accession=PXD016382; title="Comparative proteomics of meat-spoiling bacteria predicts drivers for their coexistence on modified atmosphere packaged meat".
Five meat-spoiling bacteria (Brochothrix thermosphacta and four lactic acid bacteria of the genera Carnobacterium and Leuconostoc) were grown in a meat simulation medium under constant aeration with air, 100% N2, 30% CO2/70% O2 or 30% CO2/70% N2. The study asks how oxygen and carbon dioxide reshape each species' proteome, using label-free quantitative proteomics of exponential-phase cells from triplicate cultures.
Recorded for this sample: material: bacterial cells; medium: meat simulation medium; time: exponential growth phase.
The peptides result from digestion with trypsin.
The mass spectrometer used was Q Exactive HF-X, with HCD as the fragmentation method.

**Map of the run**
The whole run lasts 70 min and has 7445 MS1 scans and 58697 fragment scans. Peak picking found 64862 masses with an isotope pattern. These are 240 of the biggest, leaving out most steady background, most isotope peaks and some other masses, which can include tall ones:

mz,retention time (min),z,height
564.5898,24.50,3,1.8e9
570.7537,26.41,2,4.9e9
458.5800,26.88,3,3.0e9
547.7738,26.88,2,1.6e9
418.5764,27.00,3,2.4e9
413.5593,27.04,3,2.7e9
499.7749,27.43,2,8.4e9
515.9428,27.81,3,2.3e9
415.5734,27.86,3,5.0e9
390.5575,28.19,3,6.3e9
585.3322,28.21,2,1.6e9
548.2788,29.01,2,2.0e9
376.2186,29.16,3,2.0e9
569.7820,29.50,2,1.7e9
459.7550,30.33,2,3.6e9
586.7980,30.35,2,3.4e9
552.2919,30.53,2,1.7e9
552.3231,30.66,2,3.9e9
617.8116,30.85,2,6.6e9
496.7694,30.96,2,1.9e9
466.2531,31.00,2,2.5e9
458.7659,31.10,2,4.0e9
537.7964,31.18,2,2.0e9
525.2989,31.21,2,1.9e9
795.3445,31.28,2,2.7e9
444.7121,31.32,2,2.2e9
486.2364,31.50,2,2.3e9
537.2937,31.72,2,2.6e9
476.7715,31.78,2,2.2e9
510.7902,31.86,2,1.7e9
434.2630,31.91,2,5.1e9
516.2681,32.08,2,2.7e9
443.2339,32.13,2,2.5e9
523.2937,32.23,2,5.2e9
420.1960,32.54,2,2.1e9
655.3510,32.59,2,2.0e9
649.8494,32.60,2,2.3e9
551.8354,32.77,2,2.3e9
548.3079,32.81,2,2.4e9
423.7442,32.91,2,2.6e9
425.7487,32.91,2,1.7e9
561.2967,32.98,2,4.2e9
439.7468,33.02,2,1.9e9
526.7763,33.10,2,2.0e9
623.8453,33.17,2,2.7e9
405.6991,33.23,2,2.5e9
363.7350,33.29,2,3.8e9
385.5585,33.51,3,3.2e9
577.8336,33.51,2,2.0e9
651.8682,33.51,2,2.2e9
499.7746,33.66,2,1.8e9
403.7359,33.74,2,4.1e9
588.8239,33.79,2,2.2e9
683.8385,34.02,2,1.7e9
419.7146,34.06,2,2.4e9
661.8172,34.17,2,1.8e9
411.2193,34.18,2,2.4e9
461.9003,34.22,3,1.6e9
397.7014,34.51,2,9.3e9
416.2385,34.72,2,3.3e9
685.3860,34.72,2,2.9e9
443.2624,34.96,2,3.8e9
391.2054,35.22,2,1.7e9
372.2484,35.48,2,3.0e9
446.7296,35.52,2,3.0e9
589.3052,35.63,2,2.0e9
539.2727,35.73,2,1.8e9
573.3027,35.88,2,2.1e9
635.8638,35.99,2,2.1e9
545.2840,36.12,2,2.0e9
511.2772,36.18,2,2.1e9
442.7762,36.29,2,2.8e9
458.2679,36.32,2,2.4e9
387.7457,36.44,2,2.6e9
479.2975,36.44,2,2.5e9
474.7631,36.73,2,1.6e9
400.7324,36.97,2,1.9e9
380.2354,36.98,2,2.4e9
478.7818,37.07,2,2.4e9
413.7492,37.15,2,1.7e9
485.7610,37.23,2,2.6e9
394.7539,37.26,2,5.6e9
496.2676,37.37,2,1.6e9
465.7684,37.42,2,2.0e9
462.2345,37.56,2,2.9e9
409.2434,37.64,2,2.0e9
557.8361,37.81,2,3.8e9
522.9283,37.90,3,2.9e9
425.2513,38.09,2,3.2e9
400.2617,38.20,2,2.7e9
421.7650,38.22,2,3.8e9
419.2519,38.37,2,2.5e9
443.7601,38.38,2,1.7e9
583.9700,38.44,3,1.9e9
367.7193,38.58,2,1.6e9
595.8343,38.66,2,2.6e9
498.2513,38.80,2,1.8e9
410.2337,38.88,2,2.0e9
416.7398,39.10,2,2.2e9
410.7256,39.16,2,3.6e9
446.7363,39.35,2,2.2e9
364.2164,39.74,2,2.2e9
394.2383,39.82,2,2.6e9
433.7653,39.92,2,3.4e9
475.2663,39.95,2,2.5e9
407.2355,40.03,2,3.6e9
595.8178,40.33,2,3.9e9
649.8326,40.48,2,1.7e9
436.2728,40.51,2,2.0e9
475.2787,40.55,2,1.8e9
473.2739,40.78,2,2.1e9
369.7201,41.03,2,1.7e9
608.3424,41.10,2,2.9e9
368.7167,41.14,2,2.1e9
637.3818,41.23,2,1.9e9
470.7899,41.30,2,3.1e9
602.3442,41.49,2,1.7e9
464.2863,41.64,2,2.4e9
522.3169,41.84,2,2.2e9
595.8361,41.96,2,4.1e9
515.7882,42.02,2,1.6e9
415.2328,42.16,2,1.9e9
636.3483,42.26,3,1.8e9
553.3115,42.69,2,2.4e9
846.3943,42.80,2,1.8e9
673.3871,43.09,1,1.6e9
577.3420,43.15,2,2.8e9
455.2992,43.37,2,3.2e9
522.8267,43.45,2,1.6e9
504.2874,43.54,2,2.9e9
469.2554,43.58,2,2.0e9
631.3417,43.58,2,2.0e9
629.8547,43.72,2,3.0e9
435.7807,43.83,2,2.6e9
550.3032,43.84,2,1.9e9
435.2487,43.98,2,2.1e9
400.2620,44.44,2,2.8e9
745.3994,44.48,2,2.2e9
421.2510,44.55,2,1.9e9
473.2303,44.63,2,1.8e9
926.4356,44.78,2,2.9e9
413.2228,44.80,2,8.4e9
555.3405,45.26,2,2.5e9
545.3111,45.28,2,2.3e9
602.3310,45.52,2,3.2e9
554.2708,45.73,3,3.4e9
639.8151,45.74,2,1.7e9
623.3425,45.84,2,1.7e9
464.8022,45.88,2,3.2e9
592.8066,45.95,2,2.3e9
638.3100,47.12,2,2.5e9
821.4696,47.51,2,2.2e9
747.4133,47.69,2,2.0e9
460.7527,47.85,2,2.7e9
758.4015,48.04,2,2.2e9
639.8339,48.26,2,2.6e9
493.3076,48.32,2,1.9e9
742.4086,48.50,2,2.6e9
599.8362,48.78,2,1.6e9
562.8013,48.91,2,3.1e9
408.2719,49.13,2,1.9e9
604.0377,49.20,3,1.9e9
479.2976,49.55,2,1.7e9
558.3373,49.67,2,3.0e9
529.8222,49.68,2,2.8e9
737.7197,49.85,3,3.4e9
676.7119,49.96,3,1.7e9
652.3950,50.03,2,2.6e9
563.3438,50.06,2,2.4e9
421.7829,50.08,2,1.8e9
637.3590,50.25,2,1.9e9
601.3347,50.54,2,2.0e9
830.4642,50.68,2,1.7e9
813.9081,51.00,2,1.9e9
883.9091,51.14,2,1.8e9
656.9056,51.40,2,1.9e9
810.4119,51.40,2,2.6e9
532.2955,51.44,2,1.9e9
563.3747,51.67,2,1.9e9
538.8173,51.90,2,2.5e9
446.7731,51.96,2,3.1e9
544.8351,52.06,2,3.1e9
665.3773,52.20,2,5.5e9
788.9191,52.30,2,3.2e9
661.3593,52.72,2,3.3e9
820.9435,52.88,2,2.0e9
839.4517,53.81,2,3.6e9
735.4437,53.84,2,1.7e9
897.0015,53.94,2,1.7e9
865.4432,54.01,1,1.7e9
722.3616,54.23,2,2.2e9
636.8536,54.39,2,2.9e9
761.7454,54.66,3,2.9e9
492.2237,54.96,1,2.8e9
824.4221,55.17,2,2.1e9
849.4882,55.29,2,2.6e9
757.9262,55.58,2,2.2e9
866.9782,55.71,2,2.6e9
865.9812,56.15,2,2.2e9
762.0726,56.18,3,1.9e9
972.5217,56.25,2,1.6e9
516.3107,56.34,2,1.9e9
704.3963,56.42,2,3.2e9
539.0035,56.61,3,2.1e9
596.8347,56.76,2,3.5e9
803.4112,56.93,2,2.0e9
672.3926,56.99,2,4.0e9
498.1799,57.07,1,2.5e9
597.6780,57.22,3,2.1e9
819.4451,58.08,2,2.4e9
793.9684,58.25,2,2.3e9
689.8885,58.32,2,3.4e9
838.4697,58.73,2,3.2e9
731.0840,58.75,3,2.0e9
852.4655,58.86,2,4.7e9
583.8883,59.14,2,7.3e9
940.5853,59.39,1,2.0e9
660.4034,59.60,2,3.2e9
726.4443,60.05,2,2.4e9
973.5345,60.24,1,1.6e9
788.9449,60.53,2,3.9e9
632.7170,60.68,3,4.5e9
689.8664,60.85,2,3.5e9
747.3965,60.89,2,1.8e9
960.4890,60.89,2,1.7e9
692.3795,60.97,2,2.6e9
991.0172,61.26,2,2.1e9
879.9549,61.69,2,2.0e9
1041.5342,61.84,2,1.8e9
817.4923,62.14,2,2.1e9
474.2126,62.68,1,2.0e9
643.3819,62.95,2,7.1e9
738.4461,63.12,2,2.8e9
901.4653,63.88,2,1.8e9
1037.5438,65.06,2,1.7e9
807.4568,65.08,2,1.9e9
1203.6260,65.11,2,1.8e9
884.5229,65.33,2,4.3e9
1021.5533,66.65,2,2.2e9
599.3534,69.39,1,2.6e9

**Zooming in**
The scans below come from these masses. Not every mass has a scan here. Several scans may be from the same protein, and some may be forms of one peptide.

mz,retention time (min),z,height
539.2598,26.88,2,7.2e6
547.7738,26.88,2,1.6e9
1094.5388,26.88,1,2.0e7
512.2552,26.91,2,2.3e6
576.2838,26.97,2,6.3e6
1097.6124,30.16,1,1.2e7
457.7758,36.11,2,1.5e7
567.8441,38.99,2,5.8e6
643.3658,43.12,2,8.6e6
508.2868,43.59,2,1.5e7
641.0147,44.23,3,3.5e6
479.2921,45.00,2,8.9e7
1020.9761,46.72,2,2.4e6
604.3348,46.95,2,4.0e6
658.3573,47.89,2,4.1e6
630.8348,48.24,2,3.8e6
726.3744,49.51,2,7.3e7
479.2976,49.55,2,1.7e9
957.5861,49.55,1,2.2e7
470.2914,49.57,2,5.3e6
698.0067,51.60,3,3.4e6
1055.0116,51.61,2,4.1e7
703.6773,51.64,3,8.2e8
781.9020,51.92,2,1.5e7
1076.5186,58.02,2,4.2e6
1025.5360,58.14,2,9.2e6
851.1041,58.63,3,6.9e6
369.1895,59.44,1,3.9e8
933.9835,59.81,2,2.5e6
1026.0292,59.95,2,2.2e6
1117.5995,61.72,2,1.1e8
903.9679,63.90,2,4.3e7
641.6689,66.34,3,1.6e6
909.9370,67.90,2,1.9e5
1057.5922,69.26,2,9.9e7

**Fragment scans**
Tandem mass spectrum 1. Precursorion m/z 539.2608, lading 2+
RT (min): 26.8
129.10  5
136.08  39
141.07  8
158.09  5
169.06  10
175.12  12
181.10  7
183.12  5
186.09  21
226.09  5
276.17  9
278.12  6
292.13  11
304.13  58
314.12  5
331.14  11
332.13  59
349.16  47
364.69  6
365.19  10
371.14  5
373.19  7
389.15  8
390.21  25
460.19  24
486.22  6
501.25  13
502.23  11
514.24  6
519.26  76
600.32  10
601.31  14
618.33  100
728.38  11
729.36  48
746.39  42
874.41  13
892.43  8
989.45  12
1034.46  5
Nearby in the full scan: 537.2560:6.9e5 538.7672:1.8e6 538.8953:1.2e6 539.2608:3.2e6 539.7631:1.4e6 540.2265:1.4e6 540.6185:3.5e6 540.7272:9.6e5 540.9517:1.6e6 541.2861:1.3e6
Sequence: ANYQ(-17.03)VENTR
Assignment confidence: very low
Not ruled out: AN(-17.03)YQVENTR (very low)
Source protein: DNA-directed RNA polymerase subunit alpha (rpoA, A0A1D2KUK9), if the peptide is right
Matched peaks, assuming the first: 175.12: y1, 276.17: y2, 390.21: y3, 519.26: y4, 618.33: y5, 729.36: y6, 365.19: y6++, 892.43: y7, 186.09: b2, 349.16: b3, 460.19: b4, 373.19: y3-NH3, 501.25: y4-H2O, 502.23: y4-NH3, 600.32: y5-H2O, 601.31: y5-NH3, 874.41: y7-H2O, 989.45: y8-NH3, 169.06: b2-NH3, 331.14: b3-H2O, 332.13: b3-NH3, 158.09: a2, 278.12: int NY, 389.15: int NYQ(-17.03), 136.08: imm Y

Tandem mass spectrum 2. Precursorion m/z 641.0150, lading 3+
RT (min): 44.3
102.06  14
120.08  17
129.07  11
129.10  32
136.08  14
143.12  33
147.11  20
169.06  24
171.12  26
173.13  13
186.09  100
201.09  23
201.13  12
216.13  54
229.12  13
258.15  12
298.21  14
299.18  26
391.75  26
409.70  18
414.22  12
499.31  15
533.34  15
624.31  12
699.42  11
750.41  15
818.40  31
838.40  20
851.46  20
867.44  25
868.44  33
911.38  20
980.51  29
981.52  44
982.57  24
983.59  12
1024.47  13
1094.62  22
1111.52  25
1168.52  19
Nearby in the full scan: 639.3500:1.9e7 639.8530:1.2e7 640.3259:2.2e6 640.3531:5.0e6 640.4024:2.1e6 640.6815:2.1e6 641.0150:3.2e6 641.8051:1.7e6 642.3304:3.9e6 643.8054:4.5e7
Sequence: unidentified

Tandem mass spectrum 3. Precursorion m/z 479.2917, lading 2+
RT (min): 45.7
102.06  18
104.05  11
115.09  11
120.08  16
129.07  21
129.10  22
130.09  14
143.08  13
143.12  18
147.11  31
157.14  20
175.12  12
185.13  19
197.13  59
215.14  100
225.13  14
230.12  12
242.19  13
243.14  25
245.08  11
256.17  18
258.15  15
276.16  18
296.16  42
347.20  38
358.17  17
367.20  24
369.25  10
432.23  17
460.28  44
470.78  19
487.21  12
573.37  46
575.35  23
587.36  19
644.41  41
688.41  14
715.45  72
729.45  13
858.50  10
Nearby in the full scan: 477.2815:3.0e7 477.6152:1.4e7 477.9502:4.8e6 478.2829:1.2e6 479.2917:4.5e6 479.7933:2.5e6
Sequence: EIAALLAEK
Assignment confidence: high
Source protein: Large-conductance mechanosensitive channel (mscL, A0A1D2LUI0)
Matched peaks: 147.11: y1, 276.16: y2, 347.20: y3, 460.28: y4, 573.37: y5, 644.41: y6, 715.45: y7, 243.14: b2, 129.10: y1-H2O, 130.09: y1-NH3, 258.15: y2-H2O, 225.13: b2-H2O, 296.16: b3-H2O, 367.20: b4-H2O, 102.06: a1, 215.14: a2, 115.09: int AA-CO, 143.08: int AA, 157.14: int IA-CO, 185.13: int IA, 256.17: int IAA, 369.25: int IAAL

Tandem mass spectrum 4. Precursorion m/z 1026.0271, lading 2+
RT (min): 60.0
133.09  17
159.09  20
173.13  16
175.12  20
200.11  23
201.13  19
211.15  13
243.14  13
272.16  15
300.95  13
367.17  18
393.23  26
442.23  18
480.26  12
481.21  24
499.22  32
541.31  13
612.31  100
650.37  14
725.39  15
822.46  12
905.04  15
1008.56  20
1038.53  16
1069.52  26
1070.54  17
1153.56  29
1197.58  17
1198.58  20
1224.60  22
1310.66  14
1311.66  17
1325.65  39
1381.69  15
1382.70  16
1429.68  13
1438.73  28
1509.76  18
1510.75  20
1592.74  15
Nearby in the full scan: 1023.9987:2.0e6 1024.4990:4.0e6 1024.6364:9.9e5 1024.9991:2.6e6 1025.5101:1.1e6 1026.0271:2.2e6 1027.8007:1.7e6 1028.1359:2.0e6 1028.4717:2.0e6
Sequence: EIAQVQ(+0.98)ALQTDELMAFSR
Assignment confidence: low
Not ruled out: EIAQVQALQTDELMAFSR isolated at M+1 (low)
Source protein: Pyridoxal 5'-phosphate synthase subunit PdxS (pdxS, A0A1D2KR74)
Matched peaks, assuming the first: 175.12: y1, 480.26: y4, 1069.52: y9, 1197.58: y10, 1310.66: y11, 1381.69: y12, 1510.75: y13, 243.14: b2, 442.23: b4, 541.31: b5, 1198.58: b11, 1311.66: y11 iso1, 1382.70: y12 iso1

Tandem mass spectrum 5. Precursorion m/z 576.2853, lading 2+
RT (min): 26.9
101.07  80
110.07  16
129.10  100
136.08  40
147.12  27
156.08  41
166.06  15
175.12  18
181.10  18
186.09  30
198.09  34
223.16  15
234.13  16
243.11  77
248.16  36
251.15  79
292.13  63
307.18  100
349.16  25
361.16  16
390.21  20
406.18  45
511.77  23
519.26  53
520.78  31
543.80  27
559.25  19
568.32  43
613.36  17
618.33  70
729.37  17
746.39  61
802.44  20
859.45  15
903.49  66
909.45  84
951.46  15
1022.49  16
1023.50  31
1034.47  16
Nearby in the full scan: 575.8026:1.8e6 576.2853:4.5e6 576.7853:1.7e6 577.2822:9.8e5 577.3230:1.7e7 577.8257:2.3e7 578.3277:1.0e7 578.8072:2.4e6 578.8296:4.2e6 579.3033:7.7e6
Sequence: (+57.02)-ANYQVENTR
Assignment confidence: fairly high
Source protein: DNA-directed RNA polymerase subunit alpha (rpoA, A0A1D2KUK9)
Matched peaks: 175.12: y1, 390.21: y3, 519.26: y4, 618.33: y5, 746.39: y6, 909.45: y7, 1023.50: y8, 243.11: b2, 406.18: b3, 729.37: y6-NH3, 101.07: a1, 136.08: imm Y

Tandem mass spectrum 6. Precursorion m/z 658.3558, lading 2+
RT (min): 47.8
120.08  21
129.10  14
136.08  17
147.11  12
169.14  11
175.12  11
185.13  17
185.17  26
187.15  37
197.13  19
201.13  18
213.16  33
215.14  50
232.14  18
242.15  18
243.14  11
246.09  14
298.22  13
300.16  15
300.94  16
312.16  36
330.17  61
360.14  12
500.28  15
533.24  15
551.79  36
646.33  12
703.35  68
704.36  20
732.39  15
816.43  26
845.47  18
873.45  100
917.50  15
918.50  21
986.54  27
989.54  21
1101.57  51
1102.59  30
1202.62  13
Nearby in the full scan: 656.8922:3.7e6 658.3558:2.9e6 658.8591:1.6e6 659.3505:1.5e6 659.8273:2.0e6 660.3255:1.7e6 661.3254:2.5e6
Sequence: LTDLGLGLRNED
Assignment confidence: high
Source protein: DNA-directed RNA polymerase subunit alpha (rpoA, A0A1D2KUK9)
Matched peaks: 533.24: y4, 646.33: y5, 703.35: y6, 816.43: y7, 873.45: y8, 986.54: y9, 1101.57: y10, 1202.62: y11, 215.14: b2, 330.17: b3, 500.28: b5, 197.13: b2-H2O, 312.16: b3-H2O, 187.15: a2

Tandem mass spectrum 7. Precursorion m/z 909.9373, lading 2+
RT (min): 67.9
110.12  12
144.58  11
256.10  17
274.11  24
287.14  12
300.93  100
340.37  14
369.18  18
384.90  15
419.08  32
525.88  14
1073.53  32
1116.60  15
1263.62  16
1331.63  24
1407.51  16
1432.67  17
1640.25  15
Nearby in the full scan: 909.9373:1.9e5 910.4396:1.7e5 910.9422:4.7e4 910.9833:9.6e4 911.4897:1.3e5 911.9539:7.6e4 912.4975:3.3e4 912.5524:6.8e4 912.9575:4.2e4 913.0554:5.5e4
Sequence: no reliable match

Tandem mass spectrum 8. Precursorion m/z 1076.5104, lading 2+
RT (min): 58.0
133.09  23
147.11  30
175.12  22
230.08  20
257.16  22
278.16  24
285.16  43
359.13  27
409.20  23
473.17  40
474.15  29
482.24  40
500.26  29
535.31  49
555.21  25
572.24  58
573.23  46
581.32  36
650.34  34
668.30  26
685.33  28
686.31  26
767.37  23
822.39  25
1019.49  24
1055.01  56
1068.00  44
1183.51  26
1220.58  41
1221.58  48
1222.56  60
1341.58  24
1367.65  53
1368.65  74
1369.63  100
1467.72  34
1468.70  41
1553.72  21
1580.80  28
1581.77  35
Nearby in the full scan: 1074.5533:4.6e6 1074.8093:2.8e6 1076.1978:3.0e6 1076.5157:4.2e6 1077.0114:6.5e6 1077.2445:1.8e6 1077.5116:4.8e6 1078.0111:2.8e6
Sequence: (+43.01)-AGINTVQELADKSEEDMMK
Assignment confidence: low
Source protein: DNA-directed RNA polymerase subunit alpha (rpoA, A0A1D2KUK9), if the peptide is right
Matched peaks: 147.11: y1, 278.16: y2, 409.20: y3, 1183.51: y10, 1553.72: y13, 1019.49: y18++, 285.16: b3, 500.26: b5, 482.24: b5-H2O, 257.16: a3, 1068.00: parent-NH3++

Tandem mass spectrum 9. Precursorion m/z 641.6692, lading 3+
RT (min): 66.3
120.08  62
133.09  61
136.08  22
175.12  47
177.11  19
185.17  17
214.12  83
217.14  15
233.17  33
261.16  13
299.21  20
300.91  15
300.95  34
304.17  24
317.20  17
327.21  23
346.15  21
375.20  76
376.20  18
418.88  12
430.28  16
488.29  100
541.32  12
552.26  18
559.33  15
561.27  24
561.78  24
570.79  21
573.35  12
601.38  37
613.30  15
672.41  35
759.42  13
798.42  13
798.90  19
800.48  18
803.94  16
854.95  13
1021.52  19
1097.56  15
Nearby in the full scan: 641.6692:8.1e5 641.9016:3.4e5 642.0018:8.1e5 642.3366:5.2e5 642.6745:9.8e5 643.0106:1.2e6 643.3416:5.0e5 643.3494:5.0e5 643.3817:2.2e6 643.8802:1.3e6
Sequence: GGVIMDVINAEQAIIAER with an aluminium ion in place of three protons (+23.958 Da) (unlocalised)
Assignment confidence: fairly high
Source protein: Pyridoxal 5'-phosphate synthase subunit PdxS (pdxS, A0A1D2KR74)
Matched peaks: 175.12: y1, 304.17: y2, 375.20: y3, 488.29: y4, 601.38: y5, 672.41: y6, 800.48: y7, 798.90: y14++, 214.12: b3, 327.21: b4, 561.27: y10-NH3++, 299.21: a4, 346.15: int MDV

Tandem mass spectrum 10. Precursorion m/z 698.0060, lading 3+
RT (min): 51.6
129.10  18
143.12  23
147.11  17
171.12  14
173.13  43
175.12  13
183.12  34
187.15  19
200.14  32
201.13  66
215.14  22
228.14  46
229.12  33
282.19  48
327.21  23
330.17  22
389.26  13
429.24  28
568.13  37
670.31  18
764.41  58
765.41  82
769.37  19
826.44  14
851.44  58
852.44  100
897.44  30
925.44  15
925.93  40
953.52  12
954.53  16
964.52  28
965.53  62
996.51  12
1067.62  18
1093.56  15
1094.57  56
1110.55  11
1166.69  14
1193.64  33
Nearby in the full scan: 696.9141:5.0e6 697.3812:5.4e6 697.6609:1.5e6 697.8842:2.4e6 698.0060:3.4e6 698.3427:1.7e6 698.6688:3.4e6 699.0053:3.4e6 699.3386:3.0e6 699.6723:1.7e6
Sequence: unknown

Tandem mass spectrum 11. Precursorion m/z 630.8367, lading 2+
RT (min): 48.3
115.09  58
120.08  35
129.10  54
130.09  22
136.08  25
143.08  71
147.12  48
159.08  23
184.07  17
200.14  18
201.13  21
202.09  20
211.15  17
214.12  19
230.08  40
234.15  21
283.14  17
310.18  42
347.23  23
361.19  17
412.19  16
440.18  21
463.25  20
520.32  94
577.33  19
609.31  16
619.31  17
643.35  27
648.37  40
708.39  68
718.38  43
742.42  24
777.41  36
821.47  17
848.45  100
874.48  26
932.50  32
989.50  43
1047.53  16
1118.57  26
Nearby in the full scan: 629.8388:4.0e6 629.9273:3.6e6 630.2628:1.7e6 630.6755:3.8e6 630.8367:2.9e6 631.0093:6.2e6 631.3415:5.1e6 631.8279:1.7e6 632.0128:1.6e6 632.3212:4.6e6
Sequence: SAIDGVVEDVTR
Assignment confidence: fairly high
Source protein: DNA-directed RNA polymerase subunit alpha (rpoA, A0A1D2KUK9)
Matched peaks: 619.31: y5, 718.38: y6, 874.48: y8, 989.50: y9, 159.08: b2

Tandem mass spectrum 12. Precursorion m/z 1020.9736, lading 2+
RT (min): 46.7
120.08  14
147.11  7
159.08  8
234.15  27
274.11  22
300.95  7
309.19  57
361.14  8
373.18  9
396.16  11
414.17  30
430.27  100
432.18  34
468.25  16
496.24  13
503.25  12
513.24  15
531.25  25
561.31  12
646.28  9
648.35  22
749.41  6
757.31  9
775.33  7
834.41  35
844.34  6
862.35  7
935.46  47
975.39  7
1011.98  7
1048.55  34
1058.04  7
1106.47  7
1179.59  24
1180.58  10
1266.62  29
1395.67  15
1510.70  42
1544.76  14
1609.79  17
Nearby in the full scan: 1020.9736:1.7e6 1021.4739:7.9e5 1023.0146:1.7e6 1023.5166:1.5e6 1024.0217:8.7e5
Sequence: TGDSAVDESMLTGESMPVSK
Assignment confidence: high
Source protein: Copper-exporting P-type ATPase (CNY62_07920, A0A1D2LYV5)
Matched peaks: 147.11: y1, 234.15: y2, 430.27: y4, 561.31: y5, 648.35: y6, 834.41: y8, 935.46: y9, 1048.55: y10, 1179.59: y11, 1266.62: y12, 1395.67: y13, 1510.70: y14, 159.08: b2, 274.11: b3, 361.14: b4, 432.18: b5, 531.25: b6, 646.28: b7, 775.33: b8, 862.35: b9, 1106.47: b11, 414.17: b5-H2O, 513.24: b6-H2O, 757.31: b8-H2O, 844.34: b9-H2O, 975.39: b10-H2O, 503.25: a6, 373.18: int DSAV

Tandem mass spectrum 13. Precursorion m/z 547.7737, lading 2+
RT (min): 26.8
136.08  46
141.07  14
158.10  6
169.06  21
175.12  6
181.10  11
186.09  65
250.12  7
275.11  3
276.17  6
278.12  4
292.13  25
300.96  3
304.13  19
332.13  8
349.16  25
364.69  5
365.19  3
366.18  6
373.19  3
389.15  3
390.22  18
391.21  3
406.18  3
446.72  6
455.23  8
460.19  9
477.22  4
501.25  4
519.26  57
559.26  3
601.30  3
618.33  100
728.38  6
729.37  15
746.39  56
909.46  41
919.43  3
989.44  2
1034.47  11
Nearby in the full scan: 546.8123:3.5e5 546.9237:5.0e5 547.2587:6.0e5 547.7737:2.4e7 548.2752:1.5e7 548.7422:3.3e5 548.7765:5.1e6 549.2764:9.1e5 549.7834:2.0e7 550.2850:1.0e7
Against scan 5, the neutral mass is about 57.02 Da lighter. The peaks in common include scan 5's y1, y3, y4, y5, y6 and y7. Shifted by that mass: that scan's b2 to 186.09, b3 to 349.16.
Sequence: ANYQVENTR
Assignment confidence: high
Source protein: DNA-directed RNA polymerase subunit alpha (rpoA, A0A1D2KUK9)
Matched peaks: 175.12: y1, 276.17: y2, 390.22: y3, 519.26: y4, 618.33: y5, 746.39: y6, 909.46: y7, 455.23: y7++, 186.09: b2, 349.16: b3, 477.22: b4, 373.19: y3-NH3, 501.25: y4-H2O, 601.30: y5-NH3, 728.38: y6-H2O, 729.37: y6-NH3, 364.69: y6-H2O++, 446.72: y7-NH3++, 169.06: b2-NH3, 332.13: b3-NH3, 460.19: b4-NH3, 559.26: b5-NH3, 158.10: a2, 250.12: int NY-CO, 278.12: int NY, 292.13: int YQ, 406.18: int NYQ, 136.08: imm Y

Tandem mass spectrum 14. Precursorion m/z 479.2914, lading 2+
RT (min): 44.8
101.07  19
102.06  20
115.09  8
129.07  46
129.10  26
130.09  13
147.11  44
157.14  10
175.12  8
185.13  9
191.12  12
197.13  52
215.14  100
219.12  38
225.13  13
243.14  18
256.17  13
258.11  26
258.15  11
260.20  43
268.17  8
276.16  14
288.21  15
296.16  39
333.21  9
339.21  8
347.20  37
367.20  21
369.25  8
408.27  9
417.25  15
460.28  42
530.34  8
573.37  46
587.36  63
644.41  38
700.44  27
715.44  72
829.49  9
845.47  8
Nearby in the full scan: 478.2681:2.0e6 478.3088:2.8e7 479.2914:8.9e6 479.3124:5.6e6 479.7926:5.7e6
The same precursor as scan 3. The peaks in common include scan 3's b2, y1, y2, y3, y4, y5, y6 and y7.
Sequence: EIAALLAEK
Assignment confidence: high
Source protein: Large-conductance mechanosensitive channel (mscL, A0A1D2LUI0)
Matched peaks: 147.11: y1, 276.16: y2, 347.20: y3, 460.28: y4, 573.37: y5, 644.41: y6, 715.44: y7, 243.14: b2, 129.10: y1-H2O, 130.09: y1-NH3, 258.15: y2-H2O, 225.13: b2-H2O, 296.16: b3-H2O, 367.20: b4-H2O, 102.06: a1, 215.14: a2, 157.14: int IA-CO, 185.13: int IA, 256.17: int IAA, 369.25: int IAAL

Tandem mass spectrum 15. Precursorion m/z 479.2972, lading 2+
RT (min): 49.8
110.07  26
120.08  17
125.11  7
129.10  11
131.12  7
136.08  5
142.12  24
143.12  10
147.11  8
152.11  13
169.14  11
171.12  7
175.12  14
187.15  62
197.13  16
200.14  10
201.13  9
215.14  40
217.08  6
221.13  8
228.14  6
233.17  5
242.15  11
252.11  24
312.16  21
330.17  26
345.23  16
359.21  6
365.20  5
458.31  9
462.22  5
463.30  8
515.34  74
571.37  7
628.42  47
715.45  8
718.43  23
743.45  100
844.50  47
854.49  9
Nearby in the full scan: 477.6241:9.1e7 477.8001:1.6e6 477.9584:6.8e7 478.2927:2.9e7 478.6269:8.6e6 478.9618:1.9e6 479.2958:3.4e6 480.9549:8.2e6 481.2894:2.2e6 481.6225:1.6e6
Against scan 6, this peptide measures about 358.12 Da lighter. The peaks in common include that scan's b2 and b3. Moved by the same mass: scan 6's y4 to 175.12 (y1 here), y6 to 345.23 (y3 here), y7 to 458.31 (y4 here), y8 to 515.34 (y5 here), y9 to 628.42 (y6 here).
Sequence: LTDLGLGLR
Assignment confidence: high
Source protein: DNA-directed RNA polymerase subunit alpha (rpoA, A0A1D2KUK9)
Matched peaks: 175.12: y1, 345.23: y3, 458.31: y4, 515.34: y5, 628.42: y6, 743.45: y7, 844.50: y8, 215.14: b2, 330.17: b3, 197.13: b2-H2O, 312.16: b3-H2O, 187.15: a2, 143.12: int LG-CO, 171.12: int LG, 217.08: int TD, 228.14: int GLG

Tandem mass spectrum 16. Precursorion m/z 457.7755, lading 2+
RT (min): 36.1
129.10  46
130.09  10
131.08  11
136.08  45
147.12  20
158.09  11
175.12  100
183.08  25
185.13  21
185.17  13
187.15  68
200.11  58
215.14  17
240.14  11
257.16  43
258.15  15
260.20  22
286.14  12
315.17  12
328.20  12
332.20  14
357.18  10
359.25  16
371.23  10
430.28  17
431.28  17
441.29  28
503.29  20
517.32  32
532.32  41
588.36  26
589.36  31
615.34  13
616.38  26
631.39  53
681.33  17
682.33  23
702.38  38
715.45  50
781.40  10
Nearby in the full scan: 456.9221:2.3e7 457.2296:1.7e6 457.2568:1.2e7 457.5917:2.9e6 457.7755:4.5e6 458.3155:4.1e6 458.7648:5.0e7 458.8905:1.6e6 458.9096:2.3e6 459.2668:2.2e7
Sequence: AQVIDQLK
Assignment confidence: high
Source protein: Copper-exporting P-type ATPase (CNY62_07920, A0A1D2LYV5)
Matched peaks: 147.12: y1, 260.20: y2, 503.29: y4, 616.38: y5, 715.45: y6, 200.11: b2, 129.10: y1-H2O, 130.09: y1-NH3, 371.23: y3-NH3, 183.08: b2-NH3
Apparently also in the isolation window: KGSTSYGVASALAR/3 at m/z 456.59, with 175.12: y1, 359.25: y3, 430.28: y4, 517.32: y5, 588.36: y6, 681.33: b7

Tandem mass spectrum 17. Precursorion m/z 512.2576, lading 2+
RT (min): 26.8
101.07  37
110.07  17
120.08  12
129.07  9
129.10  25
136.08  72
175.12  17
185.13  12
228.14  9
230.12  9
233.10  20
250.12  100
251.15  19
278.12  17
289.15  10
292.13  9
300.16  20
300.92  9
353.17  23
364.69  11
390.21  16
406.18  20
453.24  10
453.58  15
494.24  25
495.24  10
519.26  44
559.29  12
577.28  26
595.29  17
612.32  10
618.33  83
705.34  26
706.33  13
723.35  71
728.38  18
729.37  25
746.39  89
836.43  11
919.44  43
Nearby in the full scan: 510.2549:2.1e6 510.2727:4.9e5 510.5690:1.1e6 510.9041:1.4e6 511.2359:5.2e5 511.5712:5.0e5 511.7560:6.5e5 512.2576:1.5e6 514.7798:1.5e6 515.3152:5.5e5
Compared with scan 13, this peptide measures about 71.03 Da lighter. The two peak together, so the shorter may have broken off the longer in the ion source. Recurring here: that scan's y1, y3, y4, y5 and y6. Shifted by that mass: scan 13's b3 to 278.12 (b2 here), b4 to 406.18 (b3 here).
Sequence: NYQVENTR
Assignment confidence: fairly high
Source protein: DNA-directed RNA polymerase subunit alpha (rpoA, A0A1D2KUK9)
Matched peaks: 175.12: y1, 390.21: y3, 519.26: y4, 618.33: y5, 746.39: y6, 278.12: b2, 406.18: b3, 728.38: y6-H2O, 729.37: y6-NH3, 364.69: y6-H2O++, 250.12: a2, 228.14: int QV, 292.13: int YQ, 101.07: imm Q, 136.08: imm Y

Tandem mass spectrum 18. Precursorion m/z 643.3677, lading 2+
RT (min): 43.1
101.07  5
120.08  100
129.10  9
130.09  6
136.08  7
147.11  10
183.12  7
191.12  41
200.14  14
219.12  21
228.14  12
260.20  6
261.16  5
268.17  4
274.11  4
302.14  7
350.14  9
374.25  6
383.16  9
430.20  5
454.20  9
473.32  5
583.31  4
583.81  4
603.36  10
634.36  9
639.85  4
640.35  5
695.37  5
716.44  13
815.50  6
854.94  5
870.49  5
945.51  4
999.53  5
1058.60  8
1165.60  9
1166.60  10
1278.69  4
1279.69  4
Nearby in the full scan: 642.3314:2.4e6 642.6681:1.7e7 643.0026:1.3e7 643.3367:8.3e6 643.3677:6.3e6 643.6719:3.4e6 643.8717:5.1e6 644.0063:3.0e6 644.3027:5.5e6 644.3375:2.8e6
Sequence: QVGDAVIGATLNK
Assignment confidence: high
Source protein: Copper-exporting P-type ATPase (CNY62_07920, A0A1D2LYV5)
Matched peaks: 147.11: y1, 261.16: y2, 374.25: y3, 603.36: y6, 716.44: y7, 1058.60: y11, 228.14: b2, 129.10: y1-H2O, 130.09: y1-NH3, 383.16: b4-NH3, 454.20: b5-NH3, 101.07: a1, 200.14: a2, 634.36: parent-H2O++

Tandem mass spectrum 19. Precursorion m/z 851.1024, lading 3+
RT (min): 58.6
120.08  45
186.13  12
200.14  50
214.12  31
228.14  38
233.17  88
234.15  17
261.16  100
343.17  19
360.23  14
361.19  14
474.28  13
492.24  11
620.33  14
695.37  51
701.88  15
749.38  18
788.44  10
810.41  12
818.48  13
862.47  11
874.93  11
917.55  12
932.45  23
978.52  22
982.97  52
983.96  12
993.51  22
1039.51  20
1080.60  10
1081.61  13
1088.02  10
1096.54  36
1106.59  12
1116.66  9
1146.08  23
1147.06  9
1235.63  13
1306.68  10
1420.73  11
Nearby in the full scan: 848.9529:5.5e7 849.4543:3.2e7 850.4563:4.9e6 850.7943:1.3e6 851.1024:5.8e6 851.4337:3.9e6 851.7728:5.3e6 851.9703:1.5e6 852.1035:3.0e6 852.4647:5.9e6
Sequence: IFVNLTDEAQNAEIMIEKEESK
Assignment confidence: high
Source protein: DNA-directed RNA polymerase subunit alpha (rpoA, A0A1D2KUK9)
Matched peaks: 234.15: y2, 492.24: y4, 620.33: y5, 749.38: y6, 862.47: y7, 993.51: y8, 1106.59: y9, 1235.63: y10, 1306.68: y11, 1420.73: y12, 810.41: y14++, 874.93: y15++, 932.45: y16++, 982.97: y17++, 1039.51: y18++, 1096.54: y19++, 1146.08: y20++, 261.16: b2, 360.23: b3, 474.28: b4, 1088.02: y19-NH3++, 233.17: a2, 186.13: int VN-CO, 200.14: int NL-CO, 214.12: int VN, 228.14: int NL, 361.19: int FVN, 120.08: imm F

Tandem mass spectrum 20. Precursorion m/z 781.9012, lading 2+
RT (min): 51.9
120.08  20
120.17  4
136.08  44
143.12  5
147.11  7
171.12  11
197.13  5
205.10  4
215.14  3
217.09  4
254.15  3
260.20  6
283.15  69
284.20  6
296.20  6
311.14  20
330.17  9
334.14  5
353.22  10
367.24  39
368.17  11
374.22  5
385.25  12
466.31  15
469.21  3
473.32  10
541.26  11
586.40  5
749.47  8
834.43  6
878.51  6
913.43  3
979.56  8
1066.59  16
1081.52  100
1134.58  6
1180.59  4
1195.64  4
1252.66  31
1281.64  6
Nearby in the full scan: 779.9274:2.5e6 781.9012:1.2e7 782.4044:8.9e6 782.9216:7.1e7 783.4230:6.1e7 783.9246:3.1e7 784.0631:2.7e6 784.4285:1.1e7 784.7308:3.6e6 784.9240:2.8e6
Sequence: YFGESTEYINVIK
Assignment confidence: high
Source protein: Heptaprenyl diphosphate synthase (CNY62_09825, A0A291BZL3)
Matched peaks: 147.11: y1, 260.20: y2, 473.32: y4, 586.40: y5, 749.47: y6, 878.51: y7, 979.56: y8, 1066.59: y9, 1195.64: y10, 1252.66: y11, 311.14: b2, 368.17: b3, 283.15: a2, 205.10: int FG, 217.09: int ES, 334.14: int FGE, 120.08: imm F, 136.08: imm Y

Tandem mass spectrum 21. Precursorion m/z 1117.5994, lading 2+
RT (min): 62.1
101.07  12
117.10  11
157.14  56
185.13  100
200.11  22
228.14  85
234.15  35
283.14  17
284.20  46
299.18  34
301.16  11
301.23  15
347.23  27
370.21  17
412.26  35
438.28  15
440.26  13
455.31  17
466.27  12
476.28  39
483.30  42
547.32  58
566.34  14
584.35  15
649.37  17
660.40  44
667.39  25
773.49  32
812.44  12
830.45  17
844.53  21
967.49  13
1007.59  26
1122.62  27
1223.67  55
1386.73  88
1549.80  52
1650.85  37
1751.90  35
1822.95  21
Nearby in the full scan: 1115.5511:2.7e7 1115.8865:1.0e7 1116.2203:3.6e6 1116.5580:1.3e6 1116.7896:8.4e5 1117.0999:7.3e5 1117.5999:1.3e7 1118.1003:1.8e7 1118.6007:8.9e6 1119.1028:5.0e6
Sequence: AIVQATTYYTDYALLAEISK
Assignment confidence: high
Source protein: Pyridoxal 5'-phosphate synthase subunit PdxS (pdxS, A0A1D2KR74)
Matched peaks: 234.15: y2, 347.23: y3, 476.28: y4, 547.32: y5, 660.40: y6, 773.49: y7, 844.53: y8, 1007.59: y9, 1122.62: y10, 1223.67: y11, 1386.73: y12, 1549.80: y13, 1650.85: y14, 1751.90: y15, 1822.95: y16, 185.13: b2, 284.20: b3, 412.26: b4, 483.30: b5, 584.35: b6, 967.49: y17-NH3++, 466.27: b5-NH3, 566.34: b6-H2O, 667.39: b7-H2O, 830.45: b8-H2O, 157.14: a2, 455.31: a5, 200.11: int QA, 228.14: int VQ, 283.14: int QAT-H2O, 299.18: int VQA, 301.16: int QAT, 101.07: imm Q

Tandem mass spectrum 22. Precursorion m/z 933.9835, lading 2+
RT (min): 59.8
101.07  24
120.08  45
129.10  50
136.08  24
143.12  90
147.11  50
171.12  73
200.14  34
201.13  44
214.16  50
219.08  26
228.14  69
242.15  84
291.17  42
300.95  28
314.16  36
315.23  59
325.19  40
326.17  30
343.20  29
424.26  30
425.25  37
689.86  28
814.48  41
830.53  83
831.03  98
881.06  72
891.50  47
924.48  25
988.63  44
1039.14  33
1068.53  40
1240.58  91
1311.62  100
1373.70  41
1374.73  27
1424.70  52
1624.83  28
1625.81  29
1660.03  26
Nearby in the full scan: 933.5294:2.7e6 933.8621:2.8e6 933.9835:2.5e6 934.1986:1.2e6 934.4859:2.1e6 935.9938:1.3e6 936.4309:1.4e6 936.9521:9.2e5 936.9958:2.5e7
Sequence: QLTVLAGDFYSGLYYR isolated at M+1
Assignment confidence: fairly high
Source protein: Heptaprenyl diphosphate synthase (CNY62_09825, A0A291BZL3)
Matched peaks: 1068.53: y8, 1240.58: y10, 1311.62: y11, 1424.70: y12, 1624.83: y14, 242.15: b2, 343.20: b3, 325.19: b3-H2O, 326.17: b3-NH3, 424.26: b4-H2O, 425.25: b4-NH3, 101.07: a1, 214.16: a2, 924.48: parent-H2O++, 120.08: imm F, 136.08: imm Y

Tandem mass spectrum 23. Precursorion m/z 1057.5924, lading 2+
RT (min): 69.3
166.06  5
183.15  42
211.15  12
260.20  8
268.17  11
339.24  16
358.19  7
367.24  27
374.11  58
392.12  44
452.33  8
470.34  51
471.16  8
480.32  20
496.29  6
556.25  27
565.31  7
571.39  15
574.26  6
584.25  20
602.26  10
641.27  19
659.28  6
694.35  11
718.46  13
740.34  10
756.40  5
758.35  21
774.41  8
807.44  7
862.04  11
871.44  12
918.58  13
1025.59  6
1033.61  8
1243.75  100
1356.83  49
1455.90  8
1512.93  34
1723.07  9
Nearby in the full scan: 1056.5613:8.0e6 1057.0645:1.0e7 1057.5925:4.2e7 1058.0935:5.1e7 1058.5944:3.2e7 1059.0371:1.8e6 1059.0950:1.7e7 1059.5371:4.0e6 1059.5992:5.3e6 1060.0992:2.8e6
Sequence: EDM(+15.99)PIGVLPIDSIFTPILK
Assignment confidence: high
Source protein: DNA-directed RNA polymerase subunit alpha (rpoA, A0A1D2KUK9)
Matched peaks: 260.20: y2, 470.34: y4, 571.39: y5, 718.46: y6, 918.58: y8, 1033.61: y9, 1243.75: y11, 1356.83: y12, 1455.90: y13, 1512.93: y14, 1723.07: y16, 862.04: y16++, 392.12: b3, 602.26: b5, 659.28: b6, 758.35: b7, 871.44: b8, 452.33: y4-H2O, 374.11: b3-H2O, 471.16: b4-H2O, 584.25: b5-H2O, 641.27: b6-H2O, 694.35: b7-CH4SO, 740.34: b7-H2O, 807.44: b8-CH4SO, 574.26: a5, 1025.59: parent-CH4SO++, 183.15: int PI-CO, 211.15: int PI, 268.17: int PIG, 358.19: int M(+15.99)PI, 367.24: int PIGV, 480.32: int PIGVL

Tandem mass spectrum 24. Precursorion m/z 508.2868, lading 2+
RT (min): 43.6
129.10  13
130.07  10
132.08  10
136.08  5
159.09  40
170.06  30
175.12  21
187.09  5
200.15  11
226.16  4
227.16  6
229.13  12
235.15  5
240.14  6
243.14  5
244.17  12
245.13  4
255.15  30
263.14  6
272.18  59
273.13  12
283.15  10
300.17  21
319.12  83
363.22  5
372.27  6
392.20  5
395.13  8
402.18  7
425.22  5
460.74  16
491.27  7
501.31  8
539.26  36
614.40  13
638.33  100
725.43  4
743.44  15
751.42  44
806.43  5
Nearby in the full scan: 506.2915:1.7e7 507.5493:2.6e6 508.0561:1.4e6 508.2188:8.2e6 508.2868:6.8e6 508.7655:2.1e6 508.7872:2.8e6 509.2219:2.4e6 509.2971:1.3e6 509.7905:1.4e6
Sequence: (+27.99)-MIEIEKPK
Assignment confidence: very low
Source protein: DNA-directed RNA polymerase subunit alpha (rpoA, A0A1D2KUK9), if the peptide is right
Matched peaks: 244.17: y2, 372.27: y3, 501.31: y4, 614.40: y5, 743.44: y6, 273.13: b2, 402.18: b3, 129.10: y1-H2O, 226.16: y2-H2O, 725.43: y6-H2O, 363.22: y6-H2O++, 245.13: a2

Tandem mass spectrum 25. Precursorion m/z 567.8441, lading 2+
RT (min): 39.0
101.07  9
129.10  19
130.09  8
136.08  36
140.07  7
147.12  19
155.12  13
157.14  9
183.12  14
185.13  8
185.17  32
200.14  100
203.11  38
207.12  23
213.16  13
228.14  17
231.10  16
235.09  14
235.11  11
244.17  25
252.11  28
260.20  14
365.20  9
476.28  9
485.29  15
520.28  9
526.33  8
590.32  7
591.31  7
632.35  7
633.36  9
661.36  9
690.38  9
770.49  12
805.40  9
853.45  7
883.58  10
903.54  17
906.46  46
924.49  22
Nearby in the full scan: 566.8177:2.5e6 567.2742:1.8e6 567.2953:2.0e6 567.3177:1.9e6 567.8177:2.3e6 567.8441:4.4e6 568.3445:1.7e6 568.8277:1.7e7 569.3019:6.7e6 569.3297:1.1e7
Sequence: NHLTALIQPK
Assignment confidence: fairly high
Source protein: Heptaprenyl diphosphate synthase (CNY62_09825, A0A291BZL3)
Matched peaks: 147.12: y1, 244.17: y2, 770.49: y7, 883.58: y8, 252.11: b2, 365.20: b3, 129.10: y1-H2O, 130.09: y1-NH3, 235.09: b2-NH3, 101.07: imm Q
Apparently also in the isolation window: NITDVDSEIK/2 at m/z 567.30, with 228.14: b2, 260.20: y2, 476.28: y4, 591.31: y5, 690.38: y6, 805.40: y7, 906.46: y8

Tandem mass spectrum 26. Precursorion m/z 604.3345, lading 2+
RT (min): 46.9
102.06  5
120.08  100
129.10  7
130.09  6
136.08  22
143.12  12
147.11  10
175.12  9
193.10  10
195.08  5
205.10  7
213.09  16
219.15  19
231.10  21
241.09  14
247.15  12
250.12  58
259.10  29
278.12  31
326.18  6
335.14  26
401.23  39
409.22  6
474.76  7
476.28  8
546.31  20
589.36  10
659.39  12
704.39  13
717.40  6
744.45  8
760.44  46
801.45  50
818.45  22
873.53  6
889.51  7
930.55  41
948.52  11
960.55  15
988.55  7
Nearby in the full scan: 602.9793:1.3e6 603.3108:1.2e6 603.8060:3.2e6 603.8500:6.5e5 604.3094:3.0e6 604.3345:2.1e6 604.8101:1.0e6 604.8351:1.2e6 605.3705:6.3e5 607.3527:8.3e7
Sequence: (+57.02)-GYGITLGNSLR
Assignment confidence: low
Source protein: DNA-directed RNA polymerase subunit alpha (rpoA, A0A1D2KUK9), if the peptide is right
Matched peaks: 175.12: y1, 546.31: y5, 659.39: y6, 760.44: y7, 873.53: y8, 930.55: y9, 278.12: b2, 335.14: b3, 250.12: a2, 136.08: imm Y

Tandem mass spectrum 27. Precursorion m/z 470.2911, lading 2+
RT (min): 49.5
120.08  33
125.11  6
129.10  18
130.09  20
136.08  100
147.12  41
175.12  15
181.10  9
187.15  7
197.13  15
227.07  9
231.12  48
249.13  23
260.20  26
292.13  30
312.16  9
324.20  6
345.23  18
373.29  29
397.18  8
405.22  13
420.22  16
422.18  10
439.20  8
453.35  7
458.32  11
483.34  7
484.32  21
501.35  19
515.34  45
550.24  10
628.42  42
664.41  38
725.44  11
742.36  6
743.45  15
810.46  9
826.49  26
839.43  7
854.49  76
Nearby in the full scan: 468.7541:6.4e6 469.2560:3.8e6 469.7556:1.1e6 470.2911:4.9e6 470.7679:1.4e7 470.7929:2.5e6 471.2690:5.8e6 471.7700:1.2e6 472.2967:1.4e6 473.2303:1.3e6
Against scan 15, the neutral mass is about 18.01 Da lighter. The peaks in common include that scan's y1, y3, y4, y5, y6 and y7. Shifted by that mass: that scan's b2 to 197.13, b3 to 312.16, y8 to 826.49.
Sequence: LT(-18.01)DLGLGLR
Assignment confidence: fairly high
Source protein: DNA-directed RNA polymerase subunit alpha (rpoA, A0A1D2KUK9)
Matched peaks: 175.12: y1, 345.23: y3, 458.32: y4, 515.34: y5, 628.42: y6, 743.45: y7, 826.49: y8, 197.13: b2, 312.16: b3, 725.44: y7-H2O

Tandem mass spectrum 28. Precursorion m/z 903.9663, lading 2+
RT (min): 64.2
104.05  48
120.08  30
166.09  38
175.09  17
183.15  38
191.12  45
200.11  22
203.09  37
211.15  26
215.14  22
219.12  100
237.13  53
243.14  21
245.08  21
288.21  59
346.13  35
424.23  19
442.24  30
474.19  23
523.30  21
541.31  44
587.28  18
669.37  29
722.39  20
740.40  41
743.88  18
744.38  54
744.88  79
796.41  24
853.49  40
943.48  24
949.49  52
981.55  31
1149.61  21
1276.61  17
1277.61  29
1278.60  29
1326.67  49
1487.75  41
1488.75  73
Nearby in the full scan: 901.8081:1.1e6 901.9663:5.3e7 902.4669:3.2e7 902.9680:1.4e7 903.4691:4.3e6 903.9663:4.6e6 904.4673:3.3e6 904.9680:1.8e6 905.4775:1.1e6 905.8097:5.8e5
Sequence: EIAQVQALQTDELMAF
Assignment confidence: high
Source protein: Pyridoxal 5'-phosphate synthase subunit PdxS (pdxS, A0A1D2KR74)
Matched peaks: 166.09: y1, 237.13: y2, 243.14: b2, 541.31: b5, 669.37: b6, 740.40: b7, 853.49: b8, 981.55: b9, 1326.67: b12, 219.12: y2-H2O, 424.23: b4-H2O, 523.30: b5-H2O, 722.39: b7-H2O, 215.14: a2, 346.13: int TDE, 474.19: int QTDE, 104.05: imm M, 120.08: imm F

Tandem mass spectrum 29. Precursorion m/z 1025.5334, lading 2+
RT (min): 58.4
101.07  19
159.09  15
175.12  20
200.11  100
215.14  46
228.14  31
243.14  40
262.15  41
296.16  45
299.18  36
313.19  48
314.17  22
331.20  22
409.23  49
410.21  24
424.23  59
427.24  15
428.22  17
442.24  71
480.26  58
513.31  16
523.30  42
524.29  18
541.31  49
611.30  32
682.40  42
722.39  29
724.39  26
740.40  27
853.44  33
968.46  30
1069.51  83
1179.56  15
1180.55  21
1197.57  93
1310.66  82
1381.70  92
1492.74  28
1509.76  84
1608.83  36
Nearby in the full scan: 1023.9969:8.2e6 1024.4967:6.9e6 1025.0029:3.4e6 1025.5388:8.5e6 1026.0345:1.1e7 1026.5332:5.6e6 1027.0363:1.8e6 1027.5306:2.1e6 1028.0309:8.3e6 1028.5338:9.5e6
Compared with scan 28, the neutral mass is about 243.13 Da heavier. The peaks in common include scan 28's b2, b5 and b7. Shifted by that mass: that scan's y1 to 409.23 (y3 here), y2 to 480.26 (y4 here).
Sequence: EIAQVQALQTDELMAFSR
Assignment confidence: high
Source protein: Pyridoxal 5'-phosphate synthase subunit PdxS (pdxS, A0A1D2KR74)
Matched peaks: 175.12: y1, 262.15: y2, 409.23: y3, 480.26: y4, 724.39: y6, 853.44: y7, 968.46: y8, 1069.51: y9, 1197.57: y10, 1310.66: y11, 1381.70: y12, 1509.76: y13, 1608.83: y14, 243.14: b2, 314.17: b3, 442.24: b4, 541.31: b5, 740.40: b7, 1179.56: y10-H2O, 1180.55: y10-NH3, 1492.74: y13-NH3, 296.16: b3-H2O, 424.23: b4-H2O, 523.30: b5-H2O, 722.39: b7-H2O, 215.14: a2, 513.31: a5, 200.11: int AQ, 228.14: int QV, 299.18: int AQV, 313.19: int IAQ, 427.24: int AQVQ, 101.07: imm Q

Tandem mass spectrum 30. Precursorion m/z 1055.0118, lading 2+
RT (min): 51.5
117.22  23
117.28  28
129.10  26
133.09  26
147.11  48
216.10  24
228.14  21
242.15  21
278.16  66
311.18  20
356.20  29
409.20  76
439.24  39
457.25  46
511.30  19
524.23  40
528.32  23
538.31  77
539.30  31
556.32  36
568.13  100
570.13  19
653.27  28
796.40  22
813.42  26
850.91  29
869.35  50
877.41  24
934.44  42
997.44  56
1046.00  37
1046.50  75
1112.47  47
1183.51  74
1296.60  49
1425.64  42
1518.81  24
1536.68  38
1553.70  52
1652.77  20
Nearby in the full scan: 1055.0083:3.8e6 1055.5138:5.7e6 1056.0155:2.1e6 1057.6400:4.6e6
Sequence: AGINTVQELADKSEEDMMK
Assignment confidence: high
Source protein: DNA-directed RNA polymerase subunit alpha (rpoA, A0A1D2KUK9)
Matched peaks: 147.11: y1, 278.16: y2, 409.20: y3, 524.23: y4, 653.27: y5, 869.35: y7, 997.44: y8, 1112.47: y9, 1183.51: y10, 1296.60: y11, 1425.64: y12, 1553.70: y13, 1652.77: y14, 877.41: y15++, 934.44: y16++, 242.15: b3, 356.20: b4, 457.25: b5, 556.32: b6, 813.42: b8, 850.91: b16++, 129.10: y1-H2O, 1536.68: y13-NH3, 439.24: b5-H2O, 538.31: b6-H2O, 796.40: b8-NH3, 528.32: a6, 1046.00: parent-H2O++, 1046.50: parent-NH3++, 216.10: int NT, 228.14: int IN

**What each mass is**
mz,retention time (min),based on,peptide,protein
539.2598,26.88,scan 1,ANYQ(-17.03)VENTR (only a guess),"rpoA, if the peptide is right"
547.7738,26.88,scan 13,ANYQVENTR,rpoA
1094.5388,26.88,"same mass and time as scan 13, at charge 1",ANYQVENTR,rpoA
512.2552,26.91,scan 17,NYQVENTR,rpoA
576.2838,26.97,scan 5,(+57.02)-ANYQVENTR,rpoA
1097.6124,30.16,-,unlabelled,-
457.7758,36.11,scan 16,AQVIDQLK,Copper-exporting P-type ATPase (A0A1D2LYV5)
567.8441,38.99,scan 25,NHLTALIQPK,Heptaprenyl diphosphate synthase (A0A291BZL3)
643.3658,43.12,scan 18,QVGDAVIGATLNK,Copper-exporting P-type ATPase (A0A1D2LYV5)
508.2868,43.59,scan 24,(+27.99)-MIEIEKPK (only a guess),"rpoA, if the peptide is right"
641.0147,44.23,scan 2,unlabelled,-
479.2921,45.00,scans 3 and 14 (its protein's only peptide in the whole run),EIAALLAEK,mscL (rests on one peptide)
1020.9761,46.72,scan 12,TGDSAVDESMLTGESMPVSK,Copper-exporting P-type ATPase (A0A1D2LYV5)
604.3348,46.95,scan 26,(+57.02)-GYGITLGNSLR (uncertain),"rpoA, if the peptide is right"
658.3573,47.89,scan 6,LTDLGLGLRNED,rpoA
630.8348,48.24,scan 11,SAIDGVVEDVTR,rpoA
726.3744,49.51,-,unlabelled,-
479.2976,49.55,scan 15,LTDLGLGLR,rpoA
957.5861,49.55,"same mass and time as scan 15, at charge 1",LTDLGLGLR,rpoA
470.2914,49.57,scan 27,LT(-18.01)DLGLGLR,rpoA
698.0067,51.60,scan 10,unlabelled,-
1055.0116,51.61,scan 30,AGINTVQELADKSEEDMMK,rpoA
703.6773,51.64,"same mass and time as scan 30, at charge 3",AGINTVQELADKSEEDMMK,rpoA
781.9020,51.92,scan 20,YFGESTEYINVIK,Heptaprenyl diphosphate synthase (A0A291BZL3)
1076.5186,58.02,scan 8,(+43.01)-AGINTVQELADKSEEDMMK (only a guess),"rpoA, if the peptide is right"
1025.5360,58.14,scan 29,EIAQVQALQTDELMAFSR,pdxS
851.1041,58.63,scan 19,IFVNLTDEAQNAEIMIEKEESK,rpoA
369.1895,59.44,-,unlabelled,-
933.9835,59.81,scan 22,QLTVLAGDFYSGLYYR isolated at M+1,Heptaprenyl diphosphate synthase (A0A291BZL3)
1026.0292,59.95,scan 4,EIAQVQ(+0.98)ALQTDELMAFSR (uncertain),pdxS
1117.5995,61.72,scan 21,AIVQATTYYTDYALLAEISK,pdxS
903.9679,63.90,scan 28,EIAQVQALQTDELMAF,pdxS
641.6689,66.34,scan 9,GGVIMDVINAEQAIIAER + an aluminium ion in place of three protons (+23.958 Da) (site open),pdxS
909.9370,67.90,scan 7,unlabelled,-
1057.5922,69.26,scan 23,EDM(+15.99)PIGVLPIDSIFTPILK,rpoA

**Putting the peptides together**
- Scans 4, 9, 21, 28 and 29: 4 peptides of Pyridoxal 5'-phosphate synthase subunit PdxS (pdxS, A0A1D2KR74). These scans cover residues 20-37, 171-188 and 251-270 of its 295 residues.
- Scans 5, 6, 11, 13, 15, 17, 19, 23, 27 and 30: 8 peptides of DNA-directed RNA polymerase subunit alpha (rpoA, A0A1D2KUK9). These scans cover residues 66-77, 157-184, 223-244, 269-287 and 303-314 of its 314 residues. Scans 1, 8, 24 and 26 may belong here too.
- Scans 12, 16 and 18: 3 peptides of Copper-exporting P-type ATPase (CNY62_07920, A0A1D2LYV5). These scans cover residues 339-371 and 680-687 of its 805 residues.
- Scans 20, 22 and 25: 3 peptides of Heptaprenyl diphosphate synthase (CNY62_09825, A0A291BZL3). These scans cover residues 97-112, 168-180 and 232-241 of its 249 residues.